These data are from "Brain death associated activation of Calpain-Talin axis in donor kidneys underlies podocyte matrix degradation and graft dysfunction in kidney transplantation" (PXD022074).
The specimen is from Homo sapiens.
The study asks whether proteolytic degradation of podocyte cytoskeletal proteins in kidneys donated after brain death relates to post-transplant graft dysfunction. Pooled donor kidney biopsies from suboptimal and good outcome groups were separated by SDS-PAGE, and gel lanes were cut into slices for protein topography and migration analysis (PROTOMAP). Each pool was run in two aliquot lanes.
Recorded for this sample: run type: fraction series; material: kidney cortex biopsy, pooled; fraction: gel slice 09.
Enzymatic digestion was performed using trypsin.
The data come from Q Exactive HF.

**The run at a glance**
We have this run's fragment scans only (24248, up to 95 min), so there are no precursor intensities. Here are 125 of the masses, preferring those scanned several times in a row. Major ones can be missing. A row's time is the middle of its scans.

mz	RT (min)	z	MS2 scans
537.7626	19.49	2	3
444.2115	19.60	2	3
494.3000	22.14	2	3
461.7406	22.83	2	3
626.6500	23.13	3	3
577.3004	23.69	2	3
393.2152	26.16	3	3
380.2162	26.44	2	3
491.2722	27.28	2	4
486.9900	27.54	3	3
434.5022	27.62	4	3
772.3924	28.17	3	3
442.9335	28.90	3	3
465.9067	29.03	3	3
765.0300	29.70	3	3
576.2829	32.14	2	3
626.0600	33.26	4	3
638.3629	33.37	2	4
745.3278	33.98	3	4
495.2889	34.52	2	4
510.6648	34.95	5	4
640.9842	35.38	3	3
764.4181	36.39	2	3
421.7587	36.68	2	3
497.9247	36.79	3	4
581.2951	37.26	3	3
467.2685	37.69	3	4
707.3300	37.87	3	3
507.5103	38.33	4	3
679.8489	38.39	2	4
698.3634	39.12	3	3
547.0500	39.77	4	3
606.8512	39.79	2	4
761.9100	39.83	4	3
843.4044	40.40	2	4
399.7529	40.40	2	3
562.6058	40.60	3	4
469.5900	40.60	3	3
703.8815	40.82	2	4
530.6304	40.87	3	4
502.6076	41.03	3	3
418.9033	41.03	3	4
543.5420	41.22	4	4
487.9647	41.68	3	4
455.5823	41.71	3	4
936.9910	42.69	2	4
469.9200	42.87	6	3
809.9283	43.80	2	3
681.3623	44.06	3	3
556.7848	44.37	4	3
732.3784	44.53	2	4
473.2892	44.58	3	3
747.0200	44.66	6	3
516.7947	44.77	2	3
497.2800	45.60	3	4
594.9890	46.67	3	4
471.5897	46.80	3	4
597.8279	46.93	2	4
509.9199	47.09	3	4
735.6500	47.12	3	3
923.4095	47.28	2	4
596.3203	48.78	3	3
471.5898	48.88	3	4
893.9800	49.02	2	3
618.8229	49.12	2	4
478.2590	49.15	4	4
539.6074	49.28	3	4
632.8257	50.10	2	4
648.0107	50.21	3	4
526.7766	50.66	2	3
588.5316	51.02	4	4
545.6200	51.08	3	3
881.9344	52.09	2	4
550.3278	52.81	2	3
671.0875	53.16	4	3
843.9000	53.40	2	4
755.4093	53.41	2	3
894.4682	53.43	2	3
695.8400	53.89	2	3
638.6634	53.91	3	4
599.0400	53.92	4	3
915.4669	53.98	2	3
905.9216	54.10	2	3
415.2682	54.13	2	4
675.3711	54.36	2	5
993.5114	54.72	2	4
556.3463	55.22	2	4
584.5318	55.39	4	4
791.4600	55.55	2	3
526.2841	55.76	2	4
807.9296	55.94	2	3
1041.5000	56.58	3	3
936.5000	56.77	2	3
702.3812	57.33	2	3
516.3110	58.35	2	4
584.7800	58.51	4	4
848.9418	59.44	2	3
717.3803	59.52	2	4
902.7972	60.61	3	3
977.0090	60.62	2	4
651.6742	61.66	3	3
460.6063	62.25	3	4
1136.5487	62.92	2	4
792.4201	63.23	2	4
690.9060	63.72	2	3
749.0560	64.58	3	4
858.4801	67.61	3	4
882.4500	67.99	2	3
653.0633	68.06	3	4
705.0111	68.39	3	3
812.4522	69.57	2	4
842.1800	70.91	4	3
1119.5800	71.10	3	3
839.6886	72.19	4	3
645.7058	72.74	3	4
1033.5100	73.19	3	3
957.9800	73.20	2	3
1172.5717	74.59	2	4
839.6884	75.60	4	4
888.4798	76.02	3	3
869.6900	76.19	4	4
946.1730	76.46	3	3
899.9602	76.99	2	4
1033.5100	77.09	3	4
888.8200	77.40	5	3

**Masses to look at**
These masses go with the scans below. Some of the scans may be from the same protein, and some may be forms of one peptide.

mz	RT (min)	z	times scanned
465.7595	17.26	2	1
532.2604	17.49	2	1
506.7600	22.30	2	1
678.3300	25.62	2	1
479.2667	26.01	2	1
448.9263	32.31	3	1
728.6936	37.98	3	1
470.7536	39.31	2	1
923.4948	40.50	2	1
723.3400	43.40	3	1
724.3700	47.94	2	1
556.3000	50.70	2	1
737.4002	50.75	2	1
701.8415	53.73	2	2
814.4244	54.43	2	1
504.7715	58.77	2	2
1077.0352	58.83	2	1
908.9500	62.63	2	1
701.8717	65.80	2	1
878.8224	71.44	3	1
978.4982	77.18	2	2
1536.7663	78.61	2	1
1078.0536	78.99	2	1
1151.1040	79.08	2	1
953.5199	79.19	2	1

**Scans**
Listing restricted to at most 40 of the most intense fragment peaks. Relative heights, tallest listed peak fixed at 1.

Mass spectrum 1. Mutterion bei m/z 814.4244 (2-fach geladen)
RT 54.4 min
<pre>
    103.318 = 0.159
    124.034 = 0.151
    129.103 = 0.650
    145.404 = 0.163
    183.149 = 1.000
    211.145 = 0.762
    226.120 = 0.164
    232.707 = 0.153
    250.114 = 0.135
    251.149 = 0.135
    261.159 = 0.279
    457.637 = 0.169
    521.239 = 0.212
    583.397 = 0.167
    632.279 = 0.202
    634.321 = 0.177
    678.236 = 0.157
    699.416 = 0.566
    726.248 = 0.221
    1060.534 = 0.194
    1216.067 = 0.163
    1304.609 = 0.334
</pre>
Top candidate: LPIDENQLALEMNK
P(correct): 90%
Alternatives: none
Protein: Neprilysin (MME, P08473)
Fragment assignments:
m/z 183.149: a2
m/z 211.145: b2
m/z 129.103: y1-H2O
m/z 1304.609: y11
m/z 261.159: y2
m/z 521.239: y4
m/z 1060.534: y9
m/z 634.321: y5

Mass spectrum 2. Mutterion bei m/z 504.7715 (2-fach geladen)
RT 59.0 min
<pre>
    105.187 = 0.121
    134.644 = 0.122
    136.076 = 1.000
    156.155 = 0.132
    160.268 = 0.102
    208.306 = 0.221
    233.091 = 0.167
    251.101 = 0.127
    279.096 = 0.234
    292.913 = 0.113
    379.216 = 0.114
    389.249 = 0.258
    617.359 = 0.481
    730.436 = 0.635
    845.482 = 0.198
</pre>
Top candidate: YDLLDLTR
P(correct): 99%
Alternatives: none
Protein: Alpha-N-acetylglucosaminidase (NAGLU, P54802)
Fragment assignments:
m/z 136.076: imm Y
m/z 730.436: y6
m/z 617.359: y5
m/z 389.249: y3
m/z 279.096: b2
m/z 251.101: a2

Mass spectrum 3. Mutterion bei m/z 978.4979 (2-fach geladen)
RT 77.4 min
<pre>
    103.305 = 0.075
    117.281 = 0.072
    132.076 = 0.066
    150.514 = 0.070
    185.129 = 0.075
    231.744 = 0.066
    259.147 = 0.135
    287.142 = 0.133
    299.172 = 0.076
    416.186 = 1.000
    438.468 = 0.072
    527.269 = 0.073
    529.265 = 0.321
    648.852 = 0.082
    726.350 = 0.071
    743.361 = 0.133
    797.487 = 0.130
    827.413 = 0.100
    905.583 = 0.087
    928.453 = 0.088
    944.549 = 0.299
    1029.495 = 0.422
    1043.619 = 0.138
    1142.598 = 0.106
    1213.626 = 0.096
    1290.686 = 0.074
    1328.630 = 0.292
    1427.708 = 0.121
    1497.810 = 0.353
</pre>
Top candidate: (ac)-IMEIVDAITTTAQSHQR
P(correct): 85%
Alternatives: none
Protein: ATP-dependent 6-phosphofructokinase, muscle type (PFKM, P08237)
Fragment assignments:
m/z 416.186: b3
m/z 1029.495: y9
m/z 529.265: b4
m/z 1328.630: y12
m/z 259.147: a2
m/z 287.142: b2
m/z 743.361: b6
m/z 1427.708: y13
m/z 1142.598: y10
m/z 827.413: y7
m/z 1213.626: y11
m/z 928.453: y8
m/z 185.129: int(AI)
m/z 527.269: y4
m/z 726.350: y6

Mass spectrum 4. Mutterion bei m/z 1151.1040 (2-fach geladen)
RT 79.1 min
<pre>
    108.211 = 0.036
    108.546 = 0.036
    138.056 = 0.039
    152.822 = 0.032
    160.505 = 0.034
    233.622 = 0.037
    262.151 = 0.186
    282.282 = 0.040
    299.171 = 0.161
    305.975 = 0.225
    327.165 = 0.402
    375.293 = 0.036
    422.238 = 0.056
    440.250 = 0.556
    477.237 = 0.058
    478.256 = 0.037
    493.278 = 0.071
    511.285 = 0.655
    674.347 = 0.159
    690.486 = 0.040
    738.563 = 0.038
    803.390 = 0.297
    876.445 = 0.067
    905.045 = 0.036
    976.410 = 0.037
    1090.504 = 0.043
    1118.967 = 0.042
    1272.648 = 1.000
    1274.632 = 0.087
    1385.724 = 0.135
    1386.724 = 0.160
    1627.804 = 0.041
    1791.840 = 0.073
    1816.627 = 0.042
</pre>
Top candidate: (ac)-AGGVLAYELLPALDEVLASDSR
P(correct): 40%
Alternatives: none
Protein: Alpha-N-acetylglucosaminidase (NAGLU, P54802), if the peptide is right
Fragment assignments:
m/z 1272.648: y12
m/z 511.285: b6
m/z 440.250: b5
m/z 327.165: b4
m/z 803.390: b8
m/z 262.151: y2
m/z 299.171: a4
m/z 1386.724: y13 isotope
m/z 674.347: b7
m/z 1385.724: y13
m/z 493.278: b6-H2O
m/z 876.445: y8
m/z 477.237: int(LAYE)
m/z 422.238: b5-H2O

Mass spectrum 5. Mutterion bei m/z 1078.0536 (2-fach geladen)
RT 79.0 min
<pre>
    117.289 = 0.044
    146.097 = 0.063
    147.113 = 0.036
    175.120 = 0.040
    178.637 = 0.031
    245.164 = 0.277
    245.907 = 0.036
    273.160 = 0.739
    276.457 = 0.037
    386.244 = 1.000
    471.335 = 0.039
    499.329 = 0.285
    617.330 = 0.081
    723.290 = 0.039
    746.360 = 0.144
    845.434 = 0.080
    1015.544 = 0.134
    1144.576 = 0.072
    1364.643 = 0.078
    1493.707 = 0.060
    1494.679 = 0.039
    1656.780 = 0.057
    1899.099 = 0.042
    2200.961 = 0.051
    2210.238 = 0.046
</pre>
Top candidate: none found

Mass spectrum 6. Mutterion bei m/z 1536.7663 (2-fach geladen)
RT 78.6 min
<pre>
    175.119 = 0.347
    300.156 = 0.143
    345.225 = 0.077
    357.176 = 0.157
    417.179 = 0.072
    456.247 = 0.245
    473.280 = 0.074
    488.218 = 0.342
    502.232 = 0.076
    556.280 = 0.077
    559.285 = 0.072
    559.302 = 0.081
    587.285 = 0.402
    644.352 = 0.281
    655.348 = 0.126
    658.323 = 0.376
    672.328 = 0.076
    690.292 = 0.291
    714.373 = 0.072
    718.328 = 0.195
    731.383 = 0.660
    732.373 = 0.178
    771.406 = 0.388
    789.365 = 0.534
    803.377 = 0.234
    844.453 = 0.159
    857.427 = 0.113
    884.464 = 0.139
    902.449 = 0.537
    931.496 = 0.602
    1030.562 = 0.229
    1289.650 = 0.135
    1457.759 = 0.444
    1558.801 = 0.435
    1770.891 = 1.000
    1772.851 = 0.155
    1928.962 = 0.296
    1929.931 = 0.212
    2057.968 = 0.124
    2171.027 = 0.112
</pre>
Top candidate: MGVEAVMALLEGTPDTPAC(cam)VVSLSGNQAVR
P(correct): 99%
Alternatives: none
Protein: ATP-dependent 6-phosphofructokinase, muscle type (PFKM, P08237)
Fragment assignments:
m/z 1770.891: y17
m/z 731.383: y7
m/z 931.496: y9
m/z 902.449: b9
m/z 789.365: b8
m/z 1457.759: y14
m/z 1558.801: y15
m/z 587.285: b6
m/z 175.119: y1
m/z 488.218: b5
m/z 1928.962: y19
m/z 644.352: y6
m/z 1030.562: y10
m/z 718.328: b7
m/z 844.453: y8
m/z 357.176: int(GVEA)
m/z 300.156: int(VEA)
m/z 1289.650: y12
m/z 2057.968: y20
m/z 345.225: y3
m/z 473.280: y4
m/z 417.179: b4

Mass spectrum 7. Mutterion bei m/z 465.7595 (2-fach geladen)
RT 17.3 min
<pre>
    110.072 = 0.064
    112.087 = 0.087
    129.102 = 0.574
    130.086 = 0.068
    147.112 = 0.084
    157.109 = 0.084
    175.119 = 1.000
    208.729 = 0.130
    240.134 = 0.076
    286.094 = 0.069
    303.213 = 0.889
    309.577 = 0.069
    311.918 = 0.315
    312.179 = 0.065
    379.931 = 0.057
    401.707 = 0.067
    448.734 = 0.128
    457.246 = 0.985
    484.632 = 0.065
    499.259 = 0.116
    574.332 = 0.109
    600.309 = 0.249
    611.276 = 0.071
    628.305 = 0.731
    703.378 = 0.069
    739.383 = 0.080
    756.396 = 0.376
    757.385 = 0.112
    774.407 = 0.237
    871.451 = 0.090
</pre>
Top candidate: RAEAAEKR
P(correct): 99%
Alternatives: none
Protein: Caldesmon (CALD1, Q05682)
Fragment assignments:
m/z 175.119: y1
m/z 457.246: prec-NH3(2+)
m/z 303.213: y2
m/z 628.305: b6
m/z 756.396: b7
m/z 600.309: a6
m/z 774.407: y7
m/z 499.259: b5
m/z 757.385: y7-NH3
m/z 574.332: y5
m/z 112.087: imm R-NH3
m/z 157.109: y1-H2O
m/z 739.383: b7-NH3
m/z 611.276: b6-NH3
m/z 703.378: y6

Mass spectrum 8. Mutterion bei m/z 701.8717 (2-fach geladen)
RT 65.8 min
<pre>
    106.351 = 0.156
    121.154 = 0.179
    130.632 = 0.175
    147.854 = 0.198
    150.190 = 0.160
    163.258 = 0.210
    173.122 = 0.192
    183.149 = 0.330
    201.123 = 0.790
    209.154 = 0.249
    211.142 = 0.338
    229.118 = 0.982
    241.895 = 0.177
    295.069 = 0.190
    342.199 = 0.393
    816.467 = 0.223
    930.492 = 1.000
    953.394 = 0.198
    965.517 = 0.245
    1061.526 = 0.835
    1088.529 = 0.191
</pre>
Top candidate: DLLMNLGQEITR
P(correct): 90%
Alternatives: none
Protein: mRNA export factor GLE1 (GLE1, Q53GS7)
Fragment assignments:
m/z 930.492: y8
m/z 229.118: b2
m/z 1061.526: y9
m/z 201.123: a2
m/z 342.199: b3
m/z 816.467: y7

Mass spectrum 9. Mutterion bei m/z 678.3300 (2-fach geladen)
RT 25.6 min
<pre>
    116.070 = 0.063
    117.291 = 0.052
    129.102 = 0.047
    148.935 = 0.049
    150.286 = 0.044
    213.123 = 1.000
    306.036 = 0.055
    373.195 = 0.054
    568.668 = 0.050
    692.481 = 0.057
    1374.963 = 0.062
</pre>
Top candidate: GTPM(ox)KPNTQATPP
P(correct): 60%
Alternatives: none
Protein: Intercellular adhesion molecule 1 (ICAM1, P05362), if the peptide is right
Fragment assignments:
m/z 213.123: y2
m/z 116.070: y1

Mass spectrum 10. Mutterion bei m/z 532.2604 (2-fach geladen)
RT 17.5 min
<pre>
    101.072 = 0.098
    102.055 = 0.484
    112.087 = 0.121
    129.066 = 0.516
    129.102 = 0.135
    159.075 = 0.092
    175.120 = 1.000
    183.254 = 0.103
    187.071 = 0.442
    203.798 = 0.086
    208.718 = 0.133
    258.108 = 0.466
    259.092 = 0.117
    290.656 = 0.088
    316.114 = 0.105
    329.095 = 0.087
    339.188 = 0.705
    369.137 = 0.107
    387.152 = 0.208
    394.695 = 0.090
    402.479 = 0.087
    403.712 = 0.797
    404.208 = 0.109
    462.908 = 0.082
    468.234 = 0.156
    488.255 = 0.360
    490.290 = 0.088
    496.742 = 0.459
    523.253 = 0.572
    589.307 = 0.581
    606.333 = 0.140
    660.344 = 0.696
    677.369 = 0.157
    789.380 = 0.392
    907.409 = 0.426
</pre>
Top candidate: AGEEATSSRR
P(correct): 99%
Alternatives: none
Protein: Rho GTPase-activating protein 18 (ARHGAP18, Q8N392)
Fragment assignments:
m/z 175.120: y1
m/z 403.712: y7(2+)
m/z 339.188: y6(2+)
m/z 660.344: y6-NH3
m/z 589.307: y5-NH3
m/z 523.253: prec-H2O(2+)
m/z 129.066: b2
m/z 102.055: imm E
m/z 258.108: b3
m/z 496.742: y9(2+)
m/z 187.071: int(GE)
m/z 789.380: y7-NH3
m/z 488.255: y4-NH3
m/z 387.152: b4
m/z 677.369: y6
m/z 468.234: y8(2+)
m/z 606.333: y5
m/z 112.087: imm R-NH3
m/z 259.092: int(EE)
m/z 369.137: b4-H2O
m/z 316.114: int(GEE)
m/z 101.072: a2
m/z 159.075: int(GE-CO)

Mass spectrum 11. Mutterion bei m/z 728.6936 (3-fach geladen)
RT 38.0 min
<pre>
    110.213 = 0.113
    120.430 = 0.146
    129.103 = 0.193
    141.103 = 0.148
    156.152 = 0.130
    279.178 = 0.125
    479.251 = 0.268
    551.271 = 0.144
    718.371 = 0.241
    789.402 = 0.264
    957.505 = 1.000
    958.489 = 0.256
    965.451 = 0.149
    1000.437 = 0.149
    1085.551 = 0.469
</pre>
Top candidate: SGSHTVAVM(ox)NVGAPAAGMNAAVR
P(correct): 60%
Alternatives: none
Protein: ATP-dependent 6-phosphofructokinase, muscle type (PFKM, P08237), if the peptide is right
Fragment assignments:
m/z 957.505: y10
m/z 1085.551: y12
m/z 479.251: y10(2+)
m/z 789.402: y8
m/z 718.371: y7
m/z 1000.437: b10

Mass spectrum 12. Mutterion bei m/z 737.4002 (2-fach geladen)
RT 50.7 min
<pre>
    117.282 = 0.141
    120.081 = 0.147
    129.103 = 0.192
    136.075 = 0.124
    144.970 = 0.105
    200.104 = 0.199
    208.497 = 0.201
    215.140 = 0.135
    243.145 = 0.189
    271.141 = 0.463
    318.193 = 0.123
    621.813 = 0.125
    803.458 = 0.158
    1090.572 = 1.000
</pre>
Top candidate: AAGAISAELEATTLR
P(correct): 90%
Alternatives: none
Protein: Exocyst complex component 3-like protein 4 (EXOC3L4, Q17RC7)
Fragment assignments:
m/z 1090.572: y10
m/z 271.141: b4
m/z 200.104: b3
m/z 243.145: a4
m/z 803.458: y7
m/z 215.140: int(TL)

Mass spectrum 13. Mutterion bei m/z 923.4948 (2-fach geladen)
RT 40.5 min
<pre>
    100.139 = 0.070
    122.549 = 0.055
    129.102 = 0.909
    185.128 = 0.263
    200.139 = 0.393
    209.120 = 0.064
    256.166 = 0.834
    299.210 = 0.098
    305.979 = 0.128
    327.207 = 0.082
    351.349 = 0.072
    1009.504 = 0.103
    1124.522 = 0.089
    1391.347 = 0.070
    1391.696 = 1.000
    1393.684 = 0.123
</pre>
Top candidate: ALAAKPGLDTYSLGGGGAAR
P(correct): 90%
Alternatives: none
Protein: Alpha-N-acetylglucosaminidase (NAGLU, P54802)
Fragment assignments:
m/z 1391.696: y15
m/z 256.166: b3
m/z 200.139: int(AK)
m/z 185.128: b2
m/z 1009.504: y11
m/z 299.210: a4
m/z 1124.522: y12
m/z 327.207: b4

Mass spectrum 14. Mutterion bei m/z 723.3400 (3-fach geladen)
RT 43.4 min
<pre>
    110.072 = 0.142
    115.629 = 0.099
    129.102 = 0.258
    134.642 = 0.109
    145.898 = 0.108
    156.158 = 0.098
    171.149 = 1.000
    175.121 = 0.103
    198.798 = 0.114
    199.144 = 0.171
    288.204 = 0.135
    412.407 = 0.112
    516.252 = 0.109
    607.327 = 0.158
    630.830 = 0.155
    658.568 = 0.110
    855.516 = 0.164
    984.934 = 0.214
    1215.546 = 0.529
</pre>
Top candidate: VVSAEEEAHPSPPDDGDFLR isolated at M+1
P(correct): 90%
Alternatives: none
Protein: Exocyst complex component 3-like protein 4 (EXOC3L4, Q17RC7)
Fragment assignments:
m/z 171.149: a2
m/z 1215.546: y11
m/z 984.934: y18(2+)
m/z 199.144: b2
m/z 607.327: y5
m/z 110.072: imm H
m/z 288.204: y2
m/z 516.252: y9(2+)
m/z 175.121: y1

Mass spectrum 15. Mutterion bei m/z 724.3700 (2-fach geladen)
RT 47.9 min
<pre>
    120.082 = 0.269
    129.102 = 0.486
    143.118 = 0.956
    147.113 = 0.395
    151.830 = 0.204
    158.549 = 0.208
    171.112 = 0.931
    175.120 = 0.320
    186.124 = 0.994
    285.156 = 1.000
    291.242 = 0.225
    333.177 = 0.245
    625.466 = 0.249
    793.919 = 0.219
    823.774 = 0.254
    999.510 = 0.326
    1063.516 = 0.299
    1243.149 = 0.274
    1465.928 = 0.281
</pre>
Top candidate: no confident match

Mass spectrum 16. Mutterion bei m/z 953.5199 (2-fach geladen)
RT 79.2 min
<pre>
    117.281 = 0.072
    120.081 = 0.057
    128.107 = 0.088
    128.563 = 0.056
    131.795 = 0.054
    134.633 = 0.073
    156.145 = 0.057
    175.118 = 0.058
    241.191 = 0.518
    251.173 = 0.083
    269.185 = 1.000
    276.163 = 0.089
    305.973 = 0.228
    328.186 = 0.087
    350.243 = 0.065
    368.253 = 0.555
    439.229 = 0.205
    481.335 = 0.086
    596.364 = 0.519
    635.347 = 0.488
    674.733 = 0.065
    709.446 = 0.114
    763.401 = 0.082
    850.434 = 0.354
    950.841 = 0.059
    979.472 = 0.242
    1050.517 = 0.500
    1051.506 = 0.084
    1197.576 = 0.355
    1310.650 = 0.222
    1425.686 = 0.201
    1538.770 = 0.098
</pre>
Top candidate: (ac)-LLVLDLFAESQPVYTR
P(correct): 85%
Alternatives: none
Protein: Alpha-N-acetylglucosaminidase (NAGLU, P54802)
Fragment assignments:
m/z 269.185: b2
m/z 368.253: b3
m/z 596.364: b5
m/z 241.191: a2
m/z 1050.517: y9
m/z 635.347: y5
m/z 1197.576: y10
m/z 850.434: y7
m/z 979.472: y8
m/z 1310.650: y11
m/z 439.229: y3
m/z 1425.686: y12
m/z 709.446: b6
m/z 1538.770: y13
m/z 276.163: y2
m/z 128.107: a1
m/z 328.186: int(VLD)
m/z 481.335: b4
m/z 251.173: b2-H2O
m/z 763.401: y6
m/z 350.243: b3-H2O
m/z 175.118: y1
m/z 120.081: imm F

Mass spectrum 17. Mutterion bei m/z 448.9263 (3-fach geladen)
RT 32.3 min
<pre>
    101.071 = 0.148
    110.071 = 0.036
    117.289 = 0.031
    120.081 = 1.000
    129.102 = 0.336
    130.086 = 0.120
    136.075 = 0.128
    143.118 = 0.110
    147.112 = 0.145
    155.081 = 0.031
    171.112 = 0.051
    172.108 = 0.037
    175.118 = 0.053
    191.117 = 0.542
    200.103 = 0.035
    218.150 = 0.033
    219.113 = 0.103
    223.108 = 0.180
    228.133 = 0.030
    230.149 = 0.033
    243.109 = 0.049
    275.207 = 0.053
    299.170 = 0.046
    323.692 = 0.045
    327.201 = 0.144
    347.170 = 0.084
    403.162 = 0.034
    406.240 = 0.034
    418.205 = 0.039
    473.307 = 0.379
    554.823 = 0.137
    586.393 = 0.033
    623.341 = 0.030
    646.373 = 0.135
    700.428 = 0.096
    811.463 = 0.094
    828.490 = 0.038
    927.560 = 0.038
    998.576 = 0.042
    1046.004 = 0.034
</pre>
Top candidate: AFQAVQNLPTKK
P(correct): 99%
Alternatives: none
Protein: Rho GTPase-activating protein 18 (ARHGAP18, Q8N392)
Fragment assignments:
m/z 120.081: imm F
m/z 191.117: a2
m/z 473.307: y4
m/z 129.102: y1-H2O
m/z 101.071: imm Q
m/z 147.112: y1
m/z 327.201: int(PTK)
m/z 554.823: y10-H2O(2+)
m/z 130.086: y1-NH3
m/z 143.118: int(AV-CO)
m/z 219.113: b2
m/z 700.428: y6
m/z 811.463: y7-NH3
m/z 347.170: b3
m/z 275.207: y2
m/z 171.112: int(AV)
m/z 243.109: int(QN)
m/z 299.170: int(QAV)
m/z 418.205: b4
m/z 828.490: y7
m/z 927.560: y8
m/z 172.108: int(QA-CO)
m/z 200.103: int(QA)
m/z 406.240: y7-NH3(2+)
m/z 230.149: int(TK)
m/z 586.393: y5
m/z 228.133: int(VQ)

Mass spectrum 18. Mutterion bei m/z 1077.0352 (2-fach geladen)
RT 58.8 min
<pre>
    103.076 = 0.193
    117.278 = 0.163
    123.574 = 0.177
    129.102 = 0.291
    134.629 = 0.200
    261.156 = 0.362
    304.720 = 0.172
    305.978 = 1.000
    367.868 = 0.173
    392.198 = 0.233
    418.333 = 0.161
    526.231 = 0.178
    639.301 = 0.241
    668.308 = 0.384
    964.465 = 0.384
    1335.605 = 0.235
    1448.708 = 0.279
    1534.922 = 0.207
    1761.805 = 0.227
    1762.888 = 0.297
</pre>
Top candidate: (pyro)-QEERLPIDENQLALEMNK
P(correct): 90%
Alternatives: none
Protein: Neprilysin (MME, P08473)
Fragment assignments:
m/z 668.308: b11(2+)
m/z 964.465: b8
m/z 261.156: y2
m/z 129.102: y1-H2O
m/z 1448.708: b12
m/z 639.301: b5
m/z 1335.605: b11
m/z 392.198: y3
m/z 526.231: b4

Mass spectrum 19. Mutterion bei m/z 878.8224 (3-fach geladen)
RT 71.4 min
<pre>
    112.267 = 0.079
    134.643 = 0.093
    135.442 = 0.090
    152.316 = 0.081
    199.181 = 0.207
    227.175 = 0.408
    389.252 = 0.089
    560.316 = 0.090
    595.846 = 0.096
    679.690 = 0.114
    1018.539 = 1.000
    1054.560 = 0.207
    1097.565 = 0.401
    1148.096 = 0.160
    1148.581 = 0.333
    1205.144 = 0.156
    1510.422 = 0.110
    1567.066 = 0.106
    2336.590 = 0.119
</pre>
Top candidate: LLLTSAPSLATSPAFRYDLLDLTR
P(correct): 60%
Alternatives: none
Protein: Alpha-N-acetylglucosaminidase (NAGLU, P54802), if the peptide is right
Fragment assignments:
m/z 1018.539: y18(2+)
m/z 227.175: b2
m/z 1097.565: y20(2+)
m/z 199.181: a2
m/z 1148.096: y21(2+)
m/z 389.252: y3

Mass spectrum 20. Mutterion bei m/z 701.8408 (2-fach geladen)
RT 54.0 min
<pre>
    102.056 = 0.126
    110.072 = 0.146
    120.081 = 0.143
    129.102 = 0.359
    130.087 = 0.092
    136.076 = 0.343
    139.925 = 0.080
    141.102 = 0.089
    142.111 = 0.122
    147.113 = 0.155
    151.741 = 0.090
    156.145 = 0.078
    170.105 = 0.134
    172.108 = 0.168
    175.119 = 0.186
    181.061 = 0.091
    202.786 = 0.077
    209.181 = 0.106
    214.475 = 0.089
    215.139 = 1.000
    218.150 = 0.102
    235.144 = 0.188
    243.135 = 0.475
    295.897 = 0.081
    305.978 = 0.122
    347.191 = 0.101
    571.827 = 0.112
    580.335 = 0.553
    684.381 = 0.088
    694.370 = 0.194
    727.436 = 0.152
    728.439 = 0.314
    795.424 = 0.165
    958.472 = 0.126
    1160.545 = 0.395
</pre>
Top candidate: LESDYTSFLEAK
P(correct): 99%
Alternatives: none
Protein: Exocyst complex component 3-like protein 4 (EXOC3L4, Q17RC7)
Fragment assignments:
m/z 215.139: a2
m/z 243.135: b2
m/z 1160.545: y10
m/z 129.102: y1-H2O
m/z 136.076: imm Y
m/z 694.370: y6
m/z 795.424: y7
m/z 147.113: y1
m/z 120.081: imm F
m/z 102.056: imm E
m/z 958.472: y8
m/z 218.150: y2
m/z 347.191: y3
m/z 130.087: y1-NH3

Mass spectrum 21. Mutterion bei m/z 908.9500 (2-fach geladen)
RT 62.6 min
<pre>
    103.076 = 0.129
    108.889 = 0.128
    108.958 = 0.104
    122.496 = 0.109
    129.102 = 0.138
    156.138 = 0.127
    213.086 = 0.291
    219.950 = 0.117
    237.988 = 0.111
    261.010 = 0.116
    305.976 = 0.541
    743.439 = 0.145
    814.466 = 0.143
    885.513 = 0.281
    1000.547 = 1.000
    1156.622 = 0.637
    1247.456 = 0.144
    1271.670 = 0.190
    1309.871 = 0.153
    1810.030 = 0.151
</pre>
Top candidate: ETLDSDGVDAAALAELAR
P(correct): 90%
Alternatives: none
Protein: Exocyst complex component 3-like protein 4 (EXOC3L4, Q17RC7)
Fragment assignments:
m/z 1000.547: y10
m/z 1156.622: y12
m/z 213.086: b2-H2O
m/z 885.513: y9
m/z 1271.670: y13
m/z 743.439: y7
m/z 814.466: y8

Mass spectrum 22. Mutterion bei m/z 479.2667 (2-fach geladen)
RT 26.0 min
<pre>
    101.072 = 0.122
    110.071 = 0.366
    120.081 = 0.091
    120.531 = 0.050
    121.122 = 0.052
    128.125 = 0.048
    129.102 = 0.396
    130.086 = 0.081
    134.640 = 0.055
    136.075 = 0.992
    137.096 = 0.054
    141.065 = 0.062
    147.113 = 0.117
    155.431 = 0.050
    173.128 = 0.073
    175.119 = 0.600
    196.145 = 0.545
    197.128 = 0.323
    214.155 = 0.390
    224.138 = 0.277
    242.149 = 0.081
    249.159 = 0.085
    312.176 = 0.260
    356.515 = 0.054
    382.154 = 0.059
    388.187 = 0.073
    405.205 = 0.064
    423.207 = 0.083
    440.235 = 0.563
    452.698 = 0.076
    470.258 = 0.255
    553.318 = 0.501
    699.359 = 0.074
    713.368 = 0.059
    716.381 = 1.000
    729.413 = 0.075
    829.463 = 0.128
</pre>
Top candidate: QLYLQHR
P(correct): 99%
Alternatives: none
Protein: Alpha-N-acetylglucosaminidase (NAGLU, P54802)
Fragment assignments:
m/z 716.381: y5
m/z 136.075: imm Y
m/z 175.119: y1
m/z 440.235: y3
m/z 553.318: y4
m/z 214.155: a2
m/z 110.071: imm H
m/z 224.138: b2-H2O
m/z 312.176: y2
m/z 470.258: prec-H2O(2+)
m/z 829.463: y6
m/z 101.072: a1
m/z 423.207: y3-NH3
m/z 242.149: b2
m/z 699.359: y5-NH3
m/z 388.187: b3-NH3

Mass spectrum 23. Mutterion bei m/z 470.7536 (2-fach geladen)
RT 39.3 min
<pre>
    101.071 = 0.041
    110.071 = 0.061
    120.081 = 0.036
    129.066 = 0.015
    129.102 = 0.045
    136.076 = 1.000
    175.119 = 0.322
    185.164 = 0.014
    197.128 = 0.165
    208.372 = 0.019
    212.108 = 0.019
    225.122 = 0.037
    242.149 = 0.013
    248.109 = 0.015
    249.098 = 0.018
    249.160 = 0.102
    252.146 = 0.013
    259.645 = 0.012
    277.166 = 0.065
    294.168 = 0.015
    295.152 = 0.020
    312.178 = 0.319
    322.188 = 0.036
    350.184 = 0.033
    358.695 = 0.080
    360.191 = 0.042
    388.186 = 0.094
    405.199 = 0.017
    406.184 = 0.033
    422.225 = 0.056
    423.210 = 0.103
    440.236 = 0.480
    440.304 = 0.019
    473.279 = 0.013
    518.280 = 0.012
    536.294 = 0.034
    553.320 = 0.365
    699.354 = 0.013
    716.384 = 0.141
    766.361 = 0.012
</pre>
Compared with scan 22, the neutral mass is about 17.03 Da lighter. The peaks in common include that scan's y1, y2, y3, y4 and y5. Moved by the same mass: that scan's b2 to 225.122.
Top candidate: (pyro)-QLYLQHR
P(correct): 99%
Alternatives: none
Protein: Alpha-N-acetylglucosaminidase (NAGLU, P54802)
Fragment assignments:
m/z 136.076: imm Y
m/z 440.236: y3
m/z 553.320: y4
m/z 175.119: y1
m/z 312.178: y2
m/z 197.128: a2
m/z 716.384: y5
m/z 423.210: y3-NH3
m/z 388.186: b3
m/z 358.695: y5(2+)
m/z 277.166: y4(2+)
m/z 110.071: imm H
m/z 422.225: y3-H2O
m/z 360.191: a3
m/z 101.071: imm Q
m/z 225.122: b2
m/z 536.294: y4-NH3
m/z 350.184: y5-NH3(2+)
m/z 295.152: y2-NH3
m/z 294.168: y2-H2O
m/z 242.149: int(LQ)
m/z 699.354: y5-NH3

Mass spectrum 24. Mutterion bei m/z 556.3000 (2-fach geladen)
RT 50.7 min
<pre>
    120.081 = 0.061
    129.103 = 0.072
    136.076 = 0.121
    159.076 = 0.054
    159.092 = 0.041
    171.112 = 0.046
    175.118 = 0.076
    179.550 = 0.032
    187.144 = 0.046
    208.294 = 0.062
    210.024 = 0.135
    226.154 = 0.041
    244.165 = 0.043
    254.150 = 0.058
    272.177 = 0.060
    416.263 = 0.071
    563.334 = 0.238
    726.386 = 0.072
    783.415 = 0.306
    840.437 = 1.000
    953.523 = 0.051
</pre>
Top candidate: GTIGGYFLAGR
P(correct): 99%
Alternatives: none
Protein: Sodium/glucose cotransporter 4 (SLC5A9, Q2M3M2)
Fragment assignments:
m/z 840.437: y8
m/z 783.415: y7
m/z 563.334: y5
m/z 136.076: imm Y
m/z 175.118: y1
m/z 726.386: y6
m/z 416.263: y4
m/z 120.081: imm F
m/z 254.150: b3-H2O
m/z 159.076: b2
m/z 953.523: y9
m/z 171.112: int(IG)
m/z 244.165: a3

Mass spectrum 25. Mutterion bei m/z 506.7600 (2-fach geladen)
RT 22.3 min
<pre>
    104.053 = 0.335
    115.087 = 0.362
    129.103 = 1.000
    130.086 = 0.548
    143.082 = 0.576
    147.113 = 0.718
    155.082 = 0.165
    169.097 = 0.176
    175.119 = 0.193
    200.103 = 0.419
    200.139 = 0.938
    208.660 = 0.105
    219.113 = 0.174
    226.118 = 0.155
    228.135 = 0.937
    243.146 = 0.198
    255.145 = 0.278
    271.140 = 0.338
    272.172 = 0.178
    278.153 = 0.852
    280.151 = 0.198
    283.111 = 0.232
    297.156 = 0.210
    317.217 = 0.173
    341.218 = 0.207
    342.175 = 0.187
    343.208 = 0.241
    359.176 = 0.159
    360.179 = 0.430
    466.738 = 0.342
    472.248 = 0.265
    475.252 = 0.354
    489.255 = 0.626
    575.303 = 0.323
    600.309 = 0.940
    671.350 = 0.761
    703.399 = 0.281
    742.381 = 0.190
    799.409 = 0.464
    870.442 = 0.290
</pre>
Top candidate: AAAGAAGAEAPR
P(correct): 99%
Alternatives: none
Protein: Exocyst complex component 3-like protein 4 (EXOC3L4, Q17RC7)
Fragment assignments:
m/z 600.309: y6
m/z 671.350: y7
m/z 143.082: b2
m/z 799.409: y9
m/z 200.103: int(AAG)
m/z 115.087: a2
m/z 271.140: b4
m/z 870.442: y10
m/z 255.145: y2-NH3
m/z 472.248: y4
m/z 343.208: y3
m/z 243.146: a4
m/z 175.119: y1
m/z 742.381: y8
m/z 342.175: b5
m/z 272.172: y2

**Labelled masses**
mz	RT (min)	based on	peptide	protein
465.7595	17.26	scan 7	RAEAAEKR	CALD1
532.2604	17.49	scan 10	AGEEATSSRR	ARHGAP18
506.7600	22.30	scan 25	AAAGAAGAEAPR	EXOC3L4
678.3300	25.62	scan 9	GTPM(ox)KPNTQATPP (uncertain)	ICAM1, if the peptide is right
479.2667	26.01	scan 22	QLYLQHR	NAGLU
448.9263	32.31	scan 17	AFQAVQNLPTKK	ARHGAP18
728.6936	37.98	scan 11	SGSHTVAVM(ox)NVGAPAAGMNAAVR (uncertain)	PFKM, if the peptide is right
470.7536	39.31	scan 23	(pyro)-QLYLQHR	NAGLU
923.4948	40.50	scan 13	ALAAKPGLDTYSLGGGGAAR	NAGLU
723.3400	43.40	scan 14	VVSAEEEAHPSPPDDGDFLR isolated at M+1	EXOC3L4
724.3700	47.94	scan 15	unknown	-
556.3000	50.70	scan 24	GTIGGYFLAGR	SLC5A9
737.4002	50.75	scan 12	AAGAISAELEATTLR	EXOC3L4
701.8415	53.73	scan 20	LESDYTSFLEAK	EXOC3L4
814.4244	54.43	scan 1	LPIDENQLALEMNK	MME
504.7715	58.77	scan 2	YDLLDLTR	NAGLU
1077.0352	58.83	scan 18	(pyro)-QEERLPIDENQLALEMNK	MME
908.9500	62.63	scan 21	ETLDSDGVDAAALAELAR	EXOC3L4
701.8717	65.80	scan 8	DLLMNLGQEITR	GLE1
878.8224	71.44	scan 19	LLLTSAPSLATSPAFRYDLLDLTR (uncertain)	NAGLU, if the peptide is right
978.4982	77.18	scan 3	(ac)-IMEIVDAITTTAQSHQR	PFKM
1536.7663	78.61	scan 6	MGVEAVMALLEGTPDTPAC(cam)VVSLSGNQAVR	PFKM
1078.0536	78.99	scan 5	unknown	-
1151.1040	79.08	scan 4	(ac)-AGGVLAYELLPALDEVLASDSR (only a guess)	NAGLU, if the peptide is right
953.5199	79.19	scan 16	(ac)-LLVLDLFAESQPVYTR	NAGLU

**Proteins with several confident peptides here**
- Scans 1 and 18: 2 peptides of Neprilysin (MME, P08473). These scans cover residues 258-275 of its 750 residues.
- Scans 2, 13, 16, 22 and 23: 4 peptides of Alpha-N-acetylglucosaminidase (NAGLU, P54802). These scans cover residues 55-74, 222-228, 378-393 and 558-565 of its 743 residues. Scans 4 and 19 may belong here too.
- Scans 3 and 6: 2 peptides of ATP-dependent 6-phosphofructokinase, muscle type (PFKM, P08237). These scans cover residues 185-201 and 316-345 of its 780 residues. Scan 11 may belong here too.
- Scans 10 and 17: 2 peptides of Rho GTPase-activating protein 18 (ARHGAP18, Q8N392). These scans cover residues 31-40 and 422-433 of its 663 residues.
- Scans 12, 14, 20, 21 and 25: 5 peptides of Exocyst complex component 3-like protein 4 (EXOC3L4, Q17RC7). These scans cover residues 199-236, 378-389, 436-450 and 690-701 of its 722 residues.